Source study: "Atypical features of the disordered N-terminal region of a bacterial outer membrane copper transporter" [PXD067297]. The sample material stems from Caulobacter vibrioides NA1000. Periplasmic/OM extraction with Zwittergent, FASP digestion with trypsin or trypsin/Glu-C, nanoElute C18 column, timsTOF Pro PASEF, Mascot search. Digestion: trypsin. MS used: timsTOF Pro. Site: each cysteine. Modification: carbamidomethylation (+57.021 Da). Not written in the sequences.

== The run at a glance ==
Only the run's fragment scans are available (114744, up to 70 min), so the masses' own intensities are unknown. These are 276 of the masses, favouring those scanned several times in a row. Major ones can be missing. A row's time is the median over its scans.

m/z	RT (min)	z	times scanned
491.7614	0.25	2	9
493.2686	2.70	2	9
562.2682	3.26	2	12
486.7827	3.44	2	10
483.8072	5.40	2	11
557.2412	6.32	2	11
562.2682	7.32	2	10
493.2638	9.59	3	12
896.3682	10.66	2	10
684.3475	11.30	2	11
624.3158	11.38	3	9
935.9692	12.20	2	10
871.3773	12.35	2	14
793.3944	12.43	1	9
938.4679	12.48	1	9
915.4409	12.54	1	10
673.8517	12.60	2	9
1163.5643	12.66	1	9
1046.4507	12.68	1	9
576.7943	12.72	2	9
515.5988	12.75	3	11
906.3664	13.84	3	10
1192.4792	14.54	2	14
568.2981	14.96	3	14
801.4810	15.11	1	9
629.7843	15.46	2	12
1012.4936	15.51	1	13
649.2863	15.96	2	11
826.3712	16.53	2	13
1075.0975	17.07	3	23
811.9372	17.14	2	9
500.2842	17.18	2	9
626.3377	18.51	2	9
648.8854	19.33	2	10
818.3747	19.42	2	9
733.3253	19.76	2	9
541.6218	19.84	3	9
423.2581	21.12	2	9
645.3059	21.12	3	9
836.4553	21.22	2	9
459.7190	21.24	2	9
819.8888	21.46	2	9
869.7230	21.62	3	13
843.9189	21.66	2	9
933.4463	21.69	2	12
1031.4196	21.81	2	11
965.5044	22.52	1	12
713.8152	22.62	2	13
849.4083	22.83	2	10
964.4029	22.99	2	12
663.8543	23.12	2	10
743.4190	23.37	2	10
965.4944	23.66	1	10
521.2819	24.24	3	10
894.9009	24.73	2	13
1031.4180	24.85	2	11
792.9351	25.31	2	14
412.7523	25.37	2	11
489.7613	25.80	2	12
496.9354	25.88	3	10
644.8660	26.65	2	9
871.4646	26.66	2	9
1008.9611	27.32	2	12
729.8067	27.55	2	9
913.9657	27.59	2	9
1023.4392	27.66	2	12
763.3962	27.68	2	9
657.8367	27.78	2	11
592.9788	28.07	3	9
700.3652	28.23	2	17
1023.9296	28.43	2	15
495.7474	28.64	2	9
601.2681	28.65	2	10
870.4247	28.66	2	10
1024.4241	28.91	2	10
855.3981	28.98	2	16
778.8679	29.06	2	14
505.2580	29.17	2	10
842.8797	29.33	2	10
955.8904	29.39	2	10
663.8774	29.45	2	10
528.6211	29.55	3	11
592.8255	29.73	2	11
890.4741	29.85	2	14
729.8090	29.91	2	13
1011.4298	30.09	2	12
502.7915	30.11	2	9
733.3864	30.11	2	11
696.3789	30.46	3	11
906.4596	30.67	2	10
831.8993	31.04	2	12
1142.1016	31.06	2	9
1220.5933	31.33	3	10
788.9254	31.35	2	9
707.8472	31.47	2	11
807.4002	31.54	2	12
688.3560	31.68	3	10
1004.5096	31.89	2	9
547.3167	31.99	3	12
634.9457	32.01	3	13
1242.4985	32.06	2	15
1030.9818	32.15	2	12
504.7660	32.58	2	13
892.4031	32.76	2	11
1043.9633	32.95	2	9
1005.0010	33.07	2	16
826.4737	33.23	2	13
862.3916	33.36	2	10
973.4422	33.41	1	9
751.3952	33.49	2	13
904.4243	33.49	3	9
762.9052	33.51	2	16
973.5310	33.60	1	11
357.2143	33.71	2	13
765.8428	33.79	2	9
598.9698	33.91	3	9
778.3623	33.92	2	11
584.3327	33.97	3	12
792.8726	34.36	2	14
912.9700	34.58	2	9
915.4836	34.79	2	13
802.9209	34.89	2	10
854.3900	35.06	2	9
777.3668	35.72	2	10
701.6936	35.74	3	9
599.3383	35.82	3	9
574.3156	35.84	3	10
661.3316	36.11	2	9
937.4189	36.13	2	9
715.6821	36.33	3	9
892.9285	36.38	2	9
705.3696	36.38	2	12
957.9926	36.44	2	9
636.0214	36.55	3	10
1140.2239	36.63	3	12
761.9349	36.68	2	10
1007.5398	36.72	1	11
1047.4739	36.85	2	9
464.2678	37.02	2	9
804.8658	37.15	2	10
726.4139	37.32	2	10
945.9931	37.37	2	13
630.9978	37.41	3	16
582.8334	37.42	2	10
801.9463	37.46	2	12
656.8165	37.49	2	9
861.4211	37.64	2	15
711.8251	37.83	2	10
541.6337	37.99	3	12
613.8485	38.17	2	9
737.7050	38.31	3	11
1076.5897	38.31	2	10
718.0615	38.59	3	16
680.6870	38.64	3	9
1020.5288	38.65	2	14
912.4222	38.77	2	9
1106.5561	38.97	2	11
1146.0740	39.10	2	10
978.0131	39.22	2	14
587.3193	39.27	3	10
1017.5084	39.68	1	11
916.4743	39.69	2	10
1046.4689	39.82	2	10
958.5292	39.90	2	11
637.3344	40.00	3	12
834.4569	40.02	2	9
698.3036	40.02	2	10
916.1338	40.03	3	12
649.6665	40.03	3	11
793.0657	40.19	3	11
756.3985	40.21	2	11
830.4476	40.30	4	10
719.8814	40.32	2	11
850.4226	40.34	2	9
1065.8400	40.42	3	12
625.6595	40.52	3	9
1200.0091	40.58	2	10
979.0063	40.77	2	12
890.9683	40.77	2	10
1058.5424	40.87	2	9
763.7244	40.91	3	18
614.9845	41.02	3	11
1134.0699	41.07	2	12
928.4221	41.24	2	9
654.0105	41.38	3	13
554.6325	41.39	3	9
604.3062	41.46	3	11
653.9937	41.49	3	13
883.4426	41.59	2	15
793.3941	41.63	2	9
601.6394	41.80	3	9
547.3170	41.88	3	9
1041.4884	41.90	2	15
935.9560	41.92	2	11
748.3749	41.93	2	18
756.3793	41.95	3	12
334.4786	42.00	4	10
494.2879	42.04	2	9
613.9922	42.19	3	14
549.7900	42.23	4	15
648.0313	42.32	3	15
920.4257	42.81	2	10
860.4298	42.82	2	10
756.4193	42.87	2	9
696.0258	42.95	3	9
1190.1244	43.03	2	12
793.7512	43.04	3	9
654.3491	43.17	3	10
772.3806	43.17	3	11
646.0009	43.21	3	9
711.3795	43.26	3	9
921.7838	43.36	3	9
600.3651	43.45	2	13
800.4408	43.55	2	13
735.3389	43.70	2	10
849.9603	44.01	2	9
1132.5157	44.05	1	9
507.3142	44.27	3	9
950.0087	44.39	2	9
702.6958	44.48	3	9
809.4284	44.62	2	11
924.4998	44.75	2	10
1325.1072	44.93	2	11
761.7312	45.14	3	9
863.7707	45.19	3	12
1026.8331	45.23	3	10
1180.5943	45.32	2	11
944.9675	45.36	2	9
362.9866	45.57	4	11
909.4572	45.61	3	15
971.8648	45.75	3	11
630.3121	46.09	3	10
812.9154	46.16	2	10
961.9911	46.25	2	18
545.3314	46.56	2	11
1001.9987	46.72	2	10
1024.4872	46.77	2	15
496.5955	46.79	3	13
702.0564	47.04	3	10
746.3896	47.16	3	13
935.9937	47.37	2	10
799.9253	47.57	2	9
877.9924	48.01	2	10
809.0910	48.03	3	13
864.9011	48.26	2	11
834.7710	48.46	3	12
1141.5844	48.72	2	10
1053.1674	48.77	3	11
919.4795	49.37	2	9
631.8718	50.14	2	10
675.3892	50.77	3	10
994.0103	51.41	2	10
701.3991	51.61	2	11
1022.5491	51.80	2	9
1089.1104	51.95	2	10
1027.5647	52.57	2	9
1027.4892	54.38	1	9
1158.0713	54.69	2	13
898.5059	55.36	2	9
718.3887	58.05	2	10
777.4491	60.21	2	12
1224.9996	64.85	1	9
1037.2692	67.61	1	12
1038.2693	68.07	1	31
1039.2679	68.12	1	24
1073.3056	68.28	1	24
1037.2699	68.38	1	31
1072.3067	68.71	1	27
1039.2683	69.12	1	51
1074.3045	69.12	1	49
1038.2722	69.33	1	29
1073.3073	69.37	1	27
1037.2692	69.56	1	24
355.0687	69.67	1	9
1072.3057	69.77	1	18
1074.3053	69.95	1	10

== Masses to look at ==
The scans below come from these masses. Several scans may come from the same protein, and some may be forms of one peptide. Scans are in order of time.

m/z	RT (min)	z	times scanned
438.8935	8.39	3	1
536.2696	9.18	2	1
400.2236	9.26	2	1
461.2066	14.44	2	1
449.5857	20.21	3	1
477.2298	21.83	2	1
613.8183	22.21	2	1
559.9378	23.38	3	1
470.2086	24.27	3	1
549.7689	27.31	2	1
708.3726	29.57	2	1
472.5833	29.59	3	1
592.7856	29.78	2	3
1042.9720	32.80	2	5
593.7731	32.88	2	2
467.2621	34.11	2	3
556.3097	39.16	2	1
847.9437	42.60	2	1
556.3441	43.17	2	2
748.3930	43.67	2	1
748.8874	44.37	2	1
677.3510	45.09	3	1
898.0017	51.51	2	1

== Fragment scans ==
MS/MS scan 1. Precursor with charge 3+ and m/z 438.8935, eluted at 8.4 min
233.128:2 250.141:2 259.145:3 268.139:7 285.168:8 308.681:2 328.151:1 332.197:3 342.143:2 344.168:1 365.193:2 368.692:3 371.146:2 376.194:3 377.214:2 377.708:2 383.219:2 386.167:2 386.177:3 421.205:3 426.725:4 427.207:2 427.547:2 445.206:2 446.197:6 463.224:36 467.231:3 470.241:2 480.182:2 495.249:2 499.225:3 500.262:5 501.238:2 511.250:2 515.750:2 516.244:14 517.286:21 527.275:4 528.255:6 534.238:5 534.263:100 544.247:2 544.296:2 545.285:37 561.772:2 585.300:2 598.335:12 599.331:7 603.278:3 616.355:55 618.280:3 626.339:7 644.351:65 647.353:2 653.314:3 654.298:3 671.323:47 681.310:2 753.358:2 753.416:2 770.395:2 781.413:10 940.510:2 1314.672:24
Proposed peptide: QRPYVHASNSR (99%)
Protein: Uncharacterized protein CC_0911 (CC_0911, P33976)
Annotated peaks: 268.139: b2-NH3; 285.168: b2; 365.193: b3-NH3; 376.194: y3; 426.725: b7++; 445.206: y4-H2O; 446.197: y4-NH3; 463.224: y4; 467.231: y8++; 470.241: b8++; 515.750: y9++; 516.244: y5-H2O; 517.286: a4; 527.275: b9++; 528.255: b4-NH3; 534.263: y5; 545.285: b4; 561.772: b10-H2O++; 585.300: y10-NH3++; 616.355: a5; 626.339: b5-H2O; 644.351: b5; 653.314: y6-H2O; 654.298: y6-NH3; 671.323: y6; 753.358: y7-NH3; 753.416: a6; 770.395: y7; 781.413: b6; 1314.672: parent

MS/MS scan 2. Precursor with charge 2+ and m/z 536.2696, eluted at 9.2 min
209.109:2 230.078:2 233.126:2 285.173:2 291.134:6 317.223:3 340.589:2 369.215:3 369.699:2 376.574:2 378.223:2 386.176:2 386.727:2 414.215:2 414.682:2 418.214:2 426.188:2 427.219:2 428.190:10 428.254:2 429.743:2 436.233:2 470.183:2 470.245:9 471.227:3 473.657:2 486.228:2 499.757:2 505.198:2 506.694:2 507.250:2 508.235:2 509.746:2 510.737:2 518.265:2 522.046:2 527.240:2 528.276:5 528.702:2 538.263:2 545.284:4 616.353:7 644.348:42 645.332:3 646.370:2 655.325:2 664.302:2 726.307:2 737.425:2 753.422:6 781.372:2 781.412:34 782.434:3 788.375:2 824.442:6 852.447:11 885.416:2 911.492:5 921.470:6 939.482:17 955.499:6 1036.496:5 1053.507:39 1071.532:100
Compared with scan 1, this peptide measures about 243.13 Da lighter. Shared peaks include that scan's b4, b5, b6 and b8++. Moved by the same mass: that scan's y5 to 291.134 (y3 here), y6 to 428.190 (y4 here).
Proposed peptide: QRPYVHASN (99%)
Protein: Uncharacterized protein CC_0911 (CC_0911, P33976)
Annotated peaks: 291.134: y3; 418.214: b7-NH3++; 428.190: y4; 470.245: b8++; 545.284: b4; 644.348: b5; 655.325: int PYVHAS; 753.422: a6; 781.412: b6; 852.447: b7; 911.492: a8; 921.470: b8-H2O; 939.482: b8; 1071.532: parent

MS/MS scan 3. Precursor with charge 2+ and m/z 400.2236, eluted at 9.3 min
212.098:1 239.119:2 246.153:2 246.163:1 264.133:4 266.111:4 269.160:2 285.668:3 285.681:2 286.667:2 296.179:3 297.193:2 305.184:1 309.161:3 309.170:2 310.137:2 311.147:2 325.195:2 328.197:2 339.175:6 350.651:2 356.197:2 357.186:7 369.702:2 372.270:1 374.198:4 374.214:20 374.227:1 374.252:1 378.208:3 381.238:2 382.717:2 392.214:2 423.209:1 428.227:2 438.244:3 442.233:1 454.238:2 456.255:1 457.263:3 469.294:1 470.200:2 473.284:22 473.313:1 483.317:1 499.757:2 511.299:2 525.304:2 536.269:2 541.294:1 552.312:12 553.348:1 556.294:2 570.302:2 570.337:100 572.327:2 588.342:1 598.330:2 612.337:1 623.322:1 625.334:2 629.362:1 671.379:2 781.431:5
Proposed peptide: QTPVQAR (99%)
Protein: Penicillin-binding protein (CCNA_02190, A0A0H3CA22)
Annotated peaks: 246.153: y2; 285.668: y5++; 309.161: b3-H2O; 310.137: b3-NH3; 357.186: y3-NH3; 374.214: y3; 456.255: y4-NH3; 473.284: y4; 570.337: y5; 625.334: b6; 671.379: y6

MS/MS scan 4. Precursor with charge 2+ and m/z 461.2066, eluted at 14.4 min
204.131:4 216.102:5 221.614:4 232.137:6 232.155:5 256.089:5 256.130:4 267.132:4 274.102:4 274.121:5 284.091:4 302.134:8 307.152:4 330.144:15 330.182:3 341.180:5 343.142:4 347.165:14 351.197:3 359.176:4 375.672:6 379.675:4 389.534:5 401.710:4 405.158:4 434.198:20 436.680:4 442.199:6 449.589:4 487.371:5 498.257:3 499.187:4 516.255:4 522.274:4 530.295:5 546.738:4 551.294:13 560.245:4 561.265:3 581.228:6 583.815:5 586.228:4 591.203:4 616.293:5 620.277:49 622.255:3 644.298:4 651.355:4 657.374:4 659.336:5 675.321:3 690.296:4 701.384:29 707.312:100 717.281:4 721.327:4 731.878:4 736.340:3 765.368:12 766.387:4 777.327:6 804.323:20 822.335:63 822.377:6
Proposed peptide: VDSWSDGR (99%)
Protein: Penicillin-binding protein (CCNA_02190, A0A0H3CA22)
Annotated peaks: 232.137: y2; 302.134: b3; 330.144: y3-NH3; 347.165: y3; 434.198: y4; 620.277: y5; 707.312: y6; 804.323: y7-H2O; 822.335: y7

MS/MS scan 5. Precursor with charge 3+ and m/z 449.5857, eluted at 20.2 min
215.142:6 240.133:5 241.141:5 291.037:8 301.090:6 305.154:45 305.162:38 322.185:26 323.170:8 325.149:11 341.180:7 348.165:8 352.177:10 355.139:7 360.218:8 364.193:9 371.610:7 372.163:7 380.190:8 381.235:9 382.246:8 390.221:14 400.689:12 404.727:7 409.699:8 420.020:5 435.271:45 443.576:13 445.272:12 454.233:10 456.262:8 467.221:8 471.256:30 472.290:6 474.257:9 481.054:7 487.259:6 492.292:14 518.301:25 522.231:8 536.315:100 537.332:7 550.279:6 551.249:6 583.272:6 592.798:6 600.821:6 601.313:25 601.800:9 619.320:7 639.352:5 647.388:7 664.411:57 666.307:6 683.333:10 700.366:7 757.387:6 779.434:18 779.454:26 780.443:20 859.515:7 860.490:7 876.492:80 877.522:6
Proposed peptide: KQVDPDKTLFR (99%)
Protein: Penicillin-binding protein (CCNA_02190, A0A0H3CA22)
Annotated peaks: 240.133: b2-NH3; 305.162: y2-NH3; 322.185: y2; 341.180: int PDK; 390.221: y6++; 435.271: y3; 443.576: parent-H2O+++; 454.233: b4-NH3; 471.256: b4; 487.259: y8-H2O++; 518.301: y4-H2O; 536.315: y4; 600.821: y10-H2O++; 601.313: y10-NH3++; 647.388: y5-NH3; 664.411: y5; 666.307: b6-NH3; 683.333: b6; 779.434: y6; 876.492: y7

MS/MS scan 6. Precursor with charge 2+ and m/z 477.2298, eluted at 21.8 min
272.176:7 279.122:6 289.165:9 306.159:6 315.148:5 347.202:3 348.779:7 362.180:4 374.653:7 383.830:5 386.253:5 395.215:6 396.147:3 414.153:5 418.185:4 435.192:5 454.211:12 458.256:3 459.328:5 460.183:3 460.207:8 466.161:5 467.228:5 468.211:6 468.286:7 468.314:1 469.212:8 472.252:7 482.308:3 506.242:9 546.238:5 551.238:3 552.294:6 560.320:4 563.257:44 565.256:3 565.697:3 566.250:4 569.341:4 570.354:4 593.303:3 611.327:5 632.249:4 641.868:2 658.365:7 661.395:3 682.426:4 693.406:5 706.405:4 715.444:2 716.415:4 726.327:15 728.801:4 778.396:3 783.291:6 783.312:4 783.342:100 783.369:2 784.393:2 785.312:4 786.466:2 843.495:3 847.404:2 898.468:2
Proposed peptide: GLGYGAEMR (99%)
Protein: Uncharacterized protein CC_0911 (CC_0911, P33976)
Annotated peaks: 306.159: y2; 506.242: y4; 546.238: y5-NH3; 563.257: y5; 726.327: y6; 783.342: y7

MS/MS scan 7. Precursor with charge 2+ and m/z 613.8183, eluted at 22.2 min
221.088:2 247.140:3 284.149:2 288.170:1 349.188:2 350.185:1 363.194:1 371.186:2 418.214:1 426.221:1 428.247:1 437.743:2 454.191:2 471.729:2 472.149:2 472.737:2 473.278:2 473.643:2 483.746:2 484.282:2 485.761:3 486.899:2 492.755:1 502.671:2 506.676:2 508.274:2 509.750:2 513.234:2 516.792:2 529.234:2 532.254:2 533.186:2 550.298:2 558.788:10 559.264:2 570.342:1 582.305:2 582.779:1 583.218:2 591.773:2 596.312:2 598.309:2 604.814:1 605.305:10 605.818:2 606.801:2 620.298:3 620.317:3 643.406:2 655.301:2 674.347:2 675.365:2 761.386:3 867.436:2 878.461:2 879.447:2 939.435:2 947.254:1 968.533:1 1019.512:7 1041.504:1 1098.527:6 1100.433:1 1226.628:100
Proposed peptide: KGYGFSNLGQR (90%)
Protein: Penicillin-binding protein (CCNA_02190, A0A0H3CA22)
Annotated peaks: 349.188: b3; 473.278: y4; 604.814: parent-H2O++; 605.305: parent-NH3++; 674.347: y6; 867.436: b8; 878.461: y8; 1041.504: y9; 1098.527: y10; 1226.628: parent

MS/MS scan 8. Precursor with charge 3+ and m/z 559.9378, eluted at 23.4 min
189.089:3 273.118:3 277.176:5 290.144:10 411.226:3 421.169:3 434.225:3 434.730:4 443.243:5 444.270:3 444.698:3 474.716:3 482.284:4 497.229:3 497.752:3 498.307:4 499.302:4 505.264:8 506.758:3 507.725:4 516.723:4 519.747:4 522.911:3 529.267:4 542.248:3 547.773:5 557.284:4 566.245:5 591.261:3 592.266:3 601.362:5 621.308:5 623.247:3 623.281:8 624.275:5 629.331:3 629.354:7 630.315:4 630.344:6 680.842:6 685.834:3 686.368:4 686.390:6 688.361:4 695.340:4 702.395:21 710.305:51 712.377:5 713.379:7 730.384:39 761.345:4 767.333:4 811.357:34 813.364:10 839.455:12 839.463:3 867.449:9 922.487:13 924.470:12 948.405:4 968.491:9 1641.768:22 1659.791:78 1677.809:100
Proposed peptide: LRDLMTHTSGFEDR (99%)
Protein: Penicillin-binding protein (CCNA_02190, A0A0H3CA22)
Annotated peaks: 273.118: y2-NH3; 290.144: y2; 421.169: int SGFE; 434.225: b7++; 434.730: b7++ isotope; 474.716: y8++; 498.307: b4; 516.723: y9-NH3++; 519.747: b9-NH3++; 547.773: b10-H2O++; 621.308: b11-H2O++; 623.281: y5; 629.354: b5; 630.315: b11++; 685.834: b12-H2O++; 702.395: a6; 710.305: y6; 712.377: b6-H2O; 713.379: b6-NH3; 730.384: b6; 811.357: y7; 839.455: a7; 867.449: b7; 948.405: y8; 968.491: b8; 1677.809: parent

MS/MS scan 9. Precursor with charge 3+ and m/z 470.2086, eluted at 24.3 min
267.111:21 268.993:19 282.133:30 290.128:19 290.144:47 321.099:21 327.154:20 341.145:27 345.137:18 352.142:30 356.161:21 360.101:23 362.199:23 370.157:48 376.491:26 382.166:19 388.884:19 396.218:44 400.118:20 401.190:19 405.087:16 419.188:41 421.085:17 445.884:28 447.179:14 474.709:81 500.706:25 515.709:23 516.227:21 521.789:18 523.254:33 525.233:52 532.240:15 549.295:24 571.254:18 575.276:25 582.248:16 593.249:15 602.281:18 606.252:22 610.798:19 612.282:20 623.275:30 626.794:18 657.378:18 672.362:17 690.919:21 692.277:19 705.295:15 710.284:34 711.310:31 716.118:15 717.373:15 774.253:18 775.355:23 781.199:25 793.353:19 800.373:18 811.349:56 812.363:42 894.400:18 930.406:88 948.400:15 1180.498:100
Relative to scan 8, this peptide measures about 269.19 Da lighter. Shared peaks include scan 8's y2, y5, y7 and y8++.
Proposed peptide: DLMTHTSGFEDR (99%)
Protein: Penicillin-binding protein (CCNA_02190, A0A0H3CA22)
Annotated peaks: 290.144: y2; 419.188: y3; 474.709: y8++; 516.227: y9-H2O++; 525.233: y9++; 606.252: y5-NH3; 623.275: y5; 811.349: y7; 930.406: y8-H2O; 1180.498: y10

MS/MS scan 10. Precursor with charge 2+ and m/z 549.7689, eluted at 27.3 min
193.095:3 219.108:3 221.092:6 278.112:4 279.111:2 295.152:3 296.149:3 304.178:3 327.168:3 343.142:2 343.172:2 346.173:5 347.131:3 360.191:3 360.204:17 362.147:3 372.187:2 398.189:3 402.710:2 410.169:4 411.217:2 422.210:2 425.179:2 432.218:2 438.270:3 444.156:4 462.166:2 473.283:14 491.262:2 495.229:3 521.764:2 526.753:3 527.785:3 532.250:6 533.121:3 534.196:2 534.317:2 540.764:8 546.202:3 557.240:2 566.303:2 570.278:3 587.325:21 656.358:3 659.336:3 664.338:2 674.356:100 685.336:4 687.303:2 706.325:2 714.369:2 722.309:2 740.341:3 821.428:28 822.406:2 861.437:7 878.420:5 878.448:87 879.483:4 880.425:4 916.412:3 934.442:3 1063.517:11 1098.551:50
Against scan 7, this peptide measures about 128.10 Da lighter. The peaks in common include scan 7's y4, y6 and y8. Shifted by that mass: scan 7's b3 to 221.092 (b2 here).
Proposed peptide: GYGFSNLGQR (99%)
Protein: Penicillin-binding protein (CCNA_02190, A0A0H3CA22)
Annotated peaks: 193.095: a2; 221.092: b2; 278.112: b3; 343.172: y3-NH3; 360.204: y3; 372.187: int SNLG; 411.217: y7++; 425.179: b4; 473.283: y4; 540.764: parent-H2O++; 587.325: y5; 674.356: y6; 722.309: b7-NH3; 821.428: y7; 878.448: y8

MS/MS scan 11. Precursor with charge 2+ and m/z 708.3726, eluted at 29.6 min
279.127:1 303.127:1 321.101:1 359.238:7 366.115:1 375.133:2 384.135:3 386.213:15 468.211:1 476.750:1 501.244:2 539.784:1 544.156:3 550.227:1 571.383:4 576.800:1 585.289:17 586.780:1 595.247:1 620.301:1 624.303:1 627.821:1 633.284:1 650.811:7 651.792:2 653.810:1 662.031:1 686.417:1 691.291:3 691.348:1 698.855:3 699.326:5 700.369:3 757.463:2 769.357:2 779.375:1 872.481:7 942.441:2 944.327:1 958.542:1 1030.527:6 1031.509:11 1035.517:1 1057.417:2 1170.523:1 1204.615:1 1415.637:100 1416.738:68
Proposed peptide: ALGQLFERDPNR (60%)
Protein: Penicillin-binding protein (CCNA_02190, A0A0H3CA22), if the peptide is right
Annotated peaks: 386.213: y3; 501.244: y4; 769.357: y6-NH3; 1030.527: b9

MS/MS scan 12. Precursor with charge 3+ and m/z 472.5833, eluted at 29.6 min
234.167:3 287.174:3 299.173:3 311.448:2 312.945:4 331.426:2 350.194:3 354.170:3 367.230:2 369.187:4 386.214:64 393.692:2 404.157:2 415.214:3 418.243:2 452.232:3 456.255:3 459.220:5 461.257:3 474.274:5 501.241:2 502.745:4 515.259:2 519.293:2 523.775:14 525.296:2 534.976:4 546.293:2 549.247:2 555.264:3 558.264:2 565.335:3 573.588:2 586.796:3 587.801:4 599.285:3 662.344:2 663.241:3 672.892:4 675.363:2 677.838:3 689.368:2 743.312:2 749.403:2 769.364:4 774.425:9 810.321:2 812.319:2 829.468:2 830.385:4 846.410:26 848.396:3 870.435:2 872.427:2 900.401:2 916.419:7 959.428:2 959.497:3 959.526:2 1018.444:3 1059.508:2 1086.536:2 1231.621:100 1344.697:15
Proposed peptide: ALGQLFERDPNR (99%)
Protein: Penicillin-binding protein (CCNA_02190, A0A0H3CA22)
Annotated peaks: 299.173: int LGQ; 369.187: y3-NH3; 386.214: y3; 393.692: y6++; 501.241: y4; 515.259: y8-NH3++; 523.775: y8++; 587.801: y9++; 769.364: y6-NH3; 916.419: y7-NH3; 1231.621: y10; 1344.697: y11

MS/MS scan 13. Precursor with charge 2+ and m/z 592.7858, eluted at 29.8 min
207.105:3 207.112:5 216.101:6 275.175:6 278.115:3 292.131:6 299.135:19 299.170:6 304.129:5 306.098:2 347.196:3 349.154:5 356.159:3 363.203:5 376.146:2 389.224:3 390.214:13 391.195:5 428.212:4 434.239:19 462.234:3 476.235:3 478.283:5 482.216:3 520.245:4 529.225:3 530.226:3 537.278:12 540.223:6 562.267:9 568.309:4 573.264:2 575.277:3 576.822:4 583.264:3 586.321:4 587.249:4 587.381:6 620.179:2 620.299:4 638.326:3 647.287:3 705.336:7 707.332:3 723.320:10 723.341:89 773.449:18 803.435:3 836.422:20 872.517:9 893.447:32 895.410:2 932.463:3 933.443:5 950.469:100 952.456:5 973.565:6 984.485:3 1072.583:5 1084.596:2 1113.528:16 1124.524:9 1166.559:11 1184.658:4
Proposed peptide: AYGGLEGFTNR (99%)
Protein: Penicillin-binding protein (CCNA_02190, A0A0H3CA22)
Annotated peaks: 207.112: a2; 278.115: int YGG; 292.131: b3; 349.154: b4; 390.214: y3; 391.195: int YGGL; 434.239: a5; 462.234: b5; 520.245: y4-NH3; 537.278: y4; 573.264: b6-H2O; 705.336: y6-H2O; 723.341: y6; 836.422: y7; 893.447: y8; 932.463: y9-H2O; 933.443: y9-NH3; 950.469: y9; 1113.528: y10

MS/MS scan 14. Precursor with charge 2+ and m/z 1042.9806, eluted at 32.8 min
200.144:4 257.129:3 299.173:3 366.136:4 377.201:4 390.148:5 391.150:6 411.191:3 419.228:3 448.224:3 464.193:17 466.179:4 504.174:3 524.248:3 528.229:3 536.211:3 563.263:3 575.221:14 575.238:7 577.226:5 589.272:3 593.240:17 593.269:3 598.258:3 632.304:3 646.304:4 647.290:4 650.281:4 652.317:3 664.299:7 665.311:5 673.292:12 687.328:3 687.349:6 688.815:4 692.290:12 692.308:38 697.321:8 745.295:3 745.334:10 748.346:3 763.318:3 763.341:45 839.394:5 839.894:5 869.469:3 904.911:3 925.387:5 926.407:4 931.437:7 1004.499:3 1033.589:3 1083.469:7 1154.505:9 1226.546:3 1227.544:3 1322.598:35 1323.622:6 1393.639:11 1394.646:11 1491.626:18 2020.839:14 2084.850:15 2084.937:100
Proposed peptide: EFMGQVAPAASASSTASDMAR (90%)
Protein: Penicillin-binding protein (CCNA_02190, A0A0H3CA22)
Annotated peaks: 299.173: int QVA; 377.201: y3; 390.148: b3-H2O; 464.193: int FMGQ; 575.221: b5-H2O; 593.240: b5; 650.281: y6; 688.815: y15-NH3++; 692.308: b6; 697.321: y15++; 745.334: b7-H2O; 763.341: b7; 839.394: y18++; 839.894: y18++ isotope; 904.911: y19++; 925.387: y9; 931.437: b9; 1083.469: y11; 1154.505: y12; 1322.598: y14; 1393.639: y15; 1394.646: y15 isotope; 2084.937: parent

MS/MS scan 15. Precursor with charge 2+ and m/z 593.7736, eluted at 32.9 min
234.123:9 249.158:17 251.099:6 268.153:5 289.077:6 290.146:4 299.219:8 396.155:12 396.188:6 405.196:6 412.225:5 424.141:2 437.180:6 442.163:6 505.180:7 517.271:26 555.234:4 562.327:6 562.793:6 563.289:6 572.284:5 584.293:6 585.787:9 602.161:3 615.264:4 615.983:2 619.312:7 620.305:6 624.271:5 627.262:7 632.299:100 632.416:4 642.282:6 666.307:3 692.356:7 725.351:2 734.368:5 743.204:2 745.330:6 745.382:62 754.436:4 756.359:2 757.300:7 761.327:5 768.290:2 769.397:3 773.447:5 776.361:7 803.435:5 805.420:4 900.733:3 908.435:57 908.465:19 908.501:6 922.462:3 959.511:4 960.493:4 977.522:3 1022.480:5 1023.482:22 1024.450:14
Proposed peptide: YDYLDLNDR (99%)
Protein: Uncharacterized protein CC_0911 (CC_0911, P33976)
Annotated peaks: 251.099: a2; 290.146: y2; 442.163: b3; 517.271: y4; 555.234: b4; 615.264: y5-NH3; 632.299: y5; 745.382: y6; 908.435: y7; 1023.482: y8

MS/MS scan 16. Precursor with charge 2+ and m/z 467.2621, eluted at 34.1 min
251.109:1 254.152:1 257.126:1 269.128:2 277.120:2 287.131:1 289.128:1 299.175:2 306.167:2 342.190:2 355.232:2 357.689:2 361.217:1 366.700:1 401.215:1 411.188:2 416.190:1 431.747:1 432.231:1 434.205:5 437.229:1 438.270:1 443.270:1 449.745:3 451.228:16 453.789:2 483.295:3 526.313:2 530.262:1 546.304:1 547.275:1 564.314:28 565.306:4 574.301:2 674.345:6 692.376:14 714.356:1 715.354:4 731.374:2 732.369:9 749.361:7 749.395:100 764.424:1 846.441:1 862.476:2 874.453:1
Proposed peptide: ALGQLFER (99%)
Protein: Penicillin-binding protein (CCNA_02190, A0A0H3CA22)
Annotated peaks: 277.120: int FE; 287.131: y2-NH3; 431.747: y7++; 434.205: y3-NH3; 451.228: y3; 483.295: b5; 546.304: y4-H2O; 564.314: y4; 692.376: y5; 731.374: y6-H2O; 732.369: y6-NH3; 749.395: y6; 862.476: y7

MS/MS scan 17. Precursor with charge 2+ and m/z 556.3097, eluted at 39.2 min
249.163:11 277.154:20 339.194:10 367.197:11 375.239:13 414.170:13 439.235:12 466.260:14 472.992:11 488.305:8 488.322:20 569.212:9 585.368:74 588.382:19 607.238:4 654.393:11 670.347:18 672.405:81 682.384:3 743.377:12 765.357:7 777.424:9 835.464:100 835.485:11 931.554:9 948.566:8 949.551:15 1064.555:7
Proposed peptide: YLYSPLLSR (99%)
Protein: Beta-lactamase repressor (CCNA_03622, A0A0H3CFG0)
Annotated peaks: 249.163: a2; 277.154: b2; 375.239: y3; 466.260: y8-NH3++; 488.322: y4; 585.368: y5; 654.393: y6-H2O; 672.405: y6; 835.464: y7; 948.566: y8

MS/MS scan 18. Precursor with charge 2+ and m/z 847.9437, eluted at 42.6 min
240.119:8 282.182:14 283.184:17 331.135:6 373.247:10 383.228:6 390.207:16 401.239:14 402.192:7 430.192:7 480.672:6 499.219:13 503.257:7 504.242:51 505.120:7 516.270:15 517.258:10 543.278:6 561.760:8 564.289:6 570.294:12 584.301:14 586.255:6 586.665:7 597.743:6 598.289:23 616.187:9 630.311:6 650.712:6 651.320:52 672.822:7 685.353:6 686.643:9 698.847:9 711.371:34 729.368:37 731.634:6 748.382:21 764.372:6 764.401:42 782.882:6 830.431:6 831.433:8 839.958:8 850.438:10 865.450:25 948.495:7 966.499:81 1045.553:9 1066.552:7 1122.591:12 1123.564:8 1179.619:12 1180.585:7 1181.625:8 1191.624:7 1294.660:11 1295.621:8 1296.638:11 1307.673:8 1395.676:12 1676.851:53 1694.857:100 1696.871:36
Proposed peptide: LSVTDGGVTTLFNGTGR (99%)
Protein: Penicillin-binding protein (CCNA_02190, A0A0H3CA22)
Annotated peaks: 282.182: b3-H2O; 373.247: a4; 383.228: b4-H2O; 390.207: y4; 401.239: b4; 516.270: b5; 630.311: b7; 651.320: y6; 711.371: b8-H2O; 729.368: b8; 764.401: y7; 782.882: y16-NH3++; 830.431: b9; 865.450: y8; 948.495: y9-H2O; 966.499: y9; 1122.591: y11; 1179.619: y12; 1191.624: b12; 1294.660: y13; 1395.676: y14

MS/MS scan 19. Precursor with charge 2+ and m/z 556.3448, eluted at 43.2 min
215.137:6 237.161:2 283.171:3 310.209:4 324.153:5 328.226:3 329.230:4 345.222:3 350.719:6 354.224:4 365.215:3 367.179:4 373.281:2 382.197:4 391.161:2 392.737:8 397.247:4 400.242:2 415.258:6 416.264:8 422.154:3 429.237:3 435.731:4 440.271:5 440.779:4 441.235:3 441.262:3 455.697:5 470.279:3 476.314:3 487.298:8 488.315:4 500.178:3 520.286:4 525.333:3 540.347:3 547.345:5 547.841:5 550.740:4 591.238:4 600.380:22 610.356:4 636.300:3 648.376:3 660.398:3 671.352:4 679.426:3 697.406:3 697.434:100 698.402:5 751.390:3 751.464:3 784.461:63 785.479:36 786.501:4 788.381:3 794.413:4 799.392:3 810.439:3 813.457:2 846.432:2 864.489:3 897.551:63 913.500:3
Proposed peptide: TLLSPLAAGLR (99%)
Protein: Alpha/beta hydrolase superfamily protein (CCNA_00360, A0A0H3C6M5)
Annotated peaks: 215.137: b2; 310.209: b3-H2O; 328.226: b3; 345.222: y3; 392.737: y8++; 397.247: b4-H2O; 415.258: b4; 416.264: y4; 440.271: y9-H2O++; 470.279: y5-NH3; 487.298: y5; 547.345: parent-H2O++; 547.841: parent-NH3++; 600.380: y6; 697.434: y7; 784.461: y8; 897.551: y9

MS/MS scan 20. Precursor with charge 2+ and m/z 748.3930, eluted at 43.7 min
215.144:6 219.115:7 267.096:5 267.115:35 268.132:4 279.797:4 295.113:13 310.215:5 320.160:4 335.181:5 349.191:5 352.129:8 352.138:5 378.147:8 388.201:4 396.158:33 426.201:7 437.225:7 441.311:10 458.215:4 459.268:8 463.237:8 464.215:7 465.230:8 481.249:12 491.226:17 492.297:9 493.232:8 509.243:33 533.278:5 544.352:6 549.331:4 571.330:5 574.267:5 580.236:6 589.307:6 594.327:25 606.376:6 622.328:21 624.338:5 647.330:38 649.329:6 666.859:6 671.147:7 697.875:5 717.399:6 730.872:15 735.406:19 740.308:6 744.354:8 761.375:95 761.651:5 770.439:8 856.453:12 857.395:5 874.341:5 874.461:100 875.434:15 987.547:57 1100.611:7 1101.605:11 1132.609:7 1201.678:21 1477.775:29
Proposed peptide: YMTLLLNGGTIDGK (99%)
Protein: Penicillin-binding protein (CCNA_02190, A0A0H3CA22)
Annotated peaks: 267.115: a2; 295.113: b2; 378.147: b3-H2O; 396.158: b3; 481.249: a4; 491.226: b4-H2O; 509.243: b4; 594.327: a5; 622.328: b5; 647.330: y7; 666.859: y13++; 717.399: b6-H2O; 735.406: b6; 744.354: y8-NH3; 761.375: y8; 856.453: y9-H2O; 874.461: y9; 987.547: y10; 1100.611: y11; 1201.678: y12

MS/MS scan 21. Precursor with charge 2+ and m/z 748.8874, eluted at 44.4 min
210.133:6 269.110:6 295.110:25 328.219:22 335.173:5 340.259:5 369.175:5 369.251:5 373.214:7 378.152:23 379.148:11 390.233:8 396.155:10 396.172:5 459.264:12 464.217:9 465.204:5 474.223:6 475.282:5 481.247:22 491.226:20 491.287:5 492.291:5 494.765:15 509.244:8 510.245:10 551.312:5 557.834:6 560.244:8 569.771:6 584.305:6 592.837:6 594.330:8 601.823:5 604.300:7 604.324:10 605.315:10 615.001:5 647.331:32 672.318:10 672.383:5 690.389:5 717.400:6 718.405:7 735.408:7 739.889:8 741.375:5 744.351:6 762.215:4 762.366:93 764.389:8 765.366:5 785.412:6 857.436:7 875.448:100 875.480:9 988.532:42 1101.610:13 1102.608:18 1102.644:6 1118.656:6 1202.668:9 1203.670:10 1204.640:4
Relative to scan 20, this peptide measures about 0.99 Da heavier. The peaks in common include scan 20's b2, b3, b4, b6 and y7. Moved by the same mass: scan 20's y8 to 762.366, y9 to 875.448, y10 to 988.532, y11 to 1101.610, y12 to 1202.668.
Proposed peptide: YMTLLLN(+0.98)GGTIDGK (90%)
Protein: Penicillin-binding protein (CCNA_02190, A0A0H3CA22)
Annotated peaks: 295.110: b2; 340.259: int LLL; 378.152: b3-H2O; 396.155: b3; 459.264: int MTLL; 481.247: a4; 491.226: b4-H2O; 494.765: y10++; 509.244: b4; 551.312: y11++; 592.837: y12-H2O++; 604.324: b5-H2O; 647.331: y7; 717.400: b6-H2O; 735.408: b6; 739.889: parent-H2O++; 744.351: y8-H2O; 762.366: y8; 857.436: y9-H2O; 875.448: y9; 988.532: y10; 1101.610: y11; 1202.668: y12; 1203.670: y12 isotope

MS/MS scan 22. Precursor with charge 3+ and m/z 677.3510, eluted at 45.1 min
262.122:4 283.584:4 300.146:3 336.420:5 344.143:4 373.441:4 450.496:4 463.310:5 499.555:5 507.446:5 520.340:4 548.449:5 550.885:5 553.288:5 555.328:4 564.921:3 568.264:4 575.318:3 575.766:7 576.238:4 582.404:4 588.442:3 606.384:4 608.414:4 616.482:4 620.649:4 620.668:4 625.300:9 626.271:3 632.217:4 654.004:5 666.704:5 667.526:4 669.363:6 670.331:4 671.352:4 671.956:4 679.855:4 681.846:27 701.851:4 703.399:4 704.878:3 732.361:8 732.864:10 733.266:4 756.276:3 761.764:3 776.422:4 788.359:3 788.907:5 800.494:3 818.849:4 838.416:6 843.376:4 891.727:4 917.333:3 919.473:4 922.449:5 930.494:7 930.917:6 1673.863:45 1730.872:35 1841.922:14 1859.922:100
Proposed peptide: AVEGPLTLVFDSNGDRPSR (90%)
Protein: Penicillin-binding protein (CCNA_02190, A0A0H3CA22)
Annotated peaks: 575.766: y10++; 620.649: y17+++; 625.300: y11++; 670.331: y6-NH3; 681.846: y12++; 732.361: y13++; 732.864: y13++ isotope; 788.907: y14++; 1673.863: y15; 1730.872: y16; 1841.922: y17-H2O; 1859.922: y17

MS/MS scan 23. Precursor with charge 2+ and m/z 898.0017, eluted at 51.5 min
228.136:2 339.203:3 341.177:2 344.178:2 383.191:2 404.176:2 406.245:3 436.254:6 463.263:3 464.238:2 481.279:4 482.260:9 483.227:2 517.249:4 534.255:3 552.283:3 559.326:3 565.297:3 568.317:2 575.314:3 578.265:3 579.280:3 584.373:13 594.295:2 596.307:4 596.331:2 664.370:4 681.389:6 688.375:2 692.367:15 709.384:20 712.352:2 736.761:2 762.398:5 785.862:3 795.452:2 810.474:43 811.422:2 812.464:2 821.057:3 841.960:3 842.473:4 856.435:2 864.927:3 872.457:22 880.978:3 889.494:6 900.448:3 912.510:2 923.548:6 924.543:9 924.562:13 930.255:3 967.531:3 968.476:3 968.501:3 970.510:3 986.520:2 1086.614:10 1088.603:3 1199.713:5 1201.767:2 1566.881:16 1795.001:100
Proposed peptide: LDGPVNLYLPEPLQVK (99%)
Protein: Penicillin-binding protein (CCNA_02190, A0A0H3CA22)
Annotated peaks: 339.203: int PLQ; 383.191: b4; 482.260: b5; 565.297: int PEPLQ; 579.280: b6-NH3; 584.373: y5; 596.307: b6; 681.389: a7; 692.367: b7-NH3; 709.384: b7; 810.474: y7; 872.457: b8; 889.494: parent-NH3++; 923.548: y8; 967.531: b9-H2O; 968.501: b9-NH3; 1086.614: y9; 1199.713: y10; 1566.881: y14; 1795.001: parent

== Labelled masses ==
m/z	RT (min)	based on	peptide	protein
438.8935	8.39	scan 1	QRPYVHASNSR	CC_0911
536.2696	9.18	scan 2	QRPYVHASN	CC_0911
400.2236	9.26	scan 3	QTPVQAR	Penicillin-binding protein (A0A0H3CA22)
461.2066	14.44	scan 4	VDSWSDGR	Penicillin-binding protein (A0A0H3CA22)
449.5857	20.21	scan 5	KQVDPDKTLFR	Penicillin-binding protein (A0A0H3CA22)
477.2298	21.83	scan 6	GLGYGAEMR	CC_0911
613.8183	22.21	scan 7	KGYGFSNLGQR	Penicillin-binding protein (A0A0H3CA22)
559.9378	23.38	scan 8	LRDLMTHTSGFEDR	Penicillin-binding protein (A0A0H3CA22)
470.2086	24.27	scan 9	DLMTHTSGFEDR	Penicillin-binding protein (A0A0H3CA22)
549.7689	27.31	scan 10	GYGFSNLGQR	Penicillin-binding protein (A0A0H3CA22)
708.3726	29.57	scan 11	ALGQLFERDPNR (uncertain)	Penicillin-binding protein (A0A0H3CA22), if the peptide is right
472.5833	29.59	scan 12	ALGQLFERDPNR	Penicillin-binding protein (A0A0H3CA22)
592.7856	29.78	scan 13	AYGGLEGFTNR	Penicillin-binding protein (A0A0H3CA22)
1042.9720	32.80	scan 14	EFMGQVAPAASASSTASDMAR	Penicillin-binding protein (A0A0H3CA22)
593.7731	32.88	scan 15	YDYLDLNDR	CC_0911
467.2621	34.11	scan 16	ALGQLFER	Penicillin-binding protein (A0A0H3CA22)
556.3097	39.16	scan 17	YLYSPLLSR	Beta-lactamase repressor (A0A0H3CFG0)
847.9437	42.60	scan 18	LSVTDGGVTTLFNGTGR	Penicillin-binding protein (A0A0H3CA22)
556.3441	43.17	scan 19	TLLSPLAAGLR	Alpha/beta hydrolase superfamily protein (A0A0H3C6M5)
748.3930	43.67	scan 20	YMTLLLNGGTIDGK	Penicillin-binding protein (A0A0H3CA22)
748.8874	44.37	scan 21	YMTLLLN(+0.98)GGTIDGK	Penicillin-binding protein (A0A0H3CA22)
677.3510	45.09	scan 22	AVEGPLTLVFDSNGDRPSR	Penicillin-binding protein (A0A0H3CA22)
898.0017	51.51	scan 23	LDGPVNLYLPEPLQVK	Penicillin-binding protein (A0A0H3CA22)

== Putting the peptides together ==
- Scans 1, 2, 6 and 15: 4 peptides of Uncharacterized protein CC_0911 (CC_0911, P33976). These scans cover residues 153-161, 323-333 and 426-434 of its 493 residues.
- Scans 3, 4, 5, 7, 8, 9, 10, 12, 13, 14, 16, 18, 20, 21, 22 and 23: 15 peptides of Penicillin-binding protein (CCNA_02190, A0A0H3CA22). These scans cover residues 133-154, 178-193, 203-228, 331-365, 484-494, 509-525, 531-549, 599-605 and 677-684 of its 712 residues. Scan 11 may belong here too.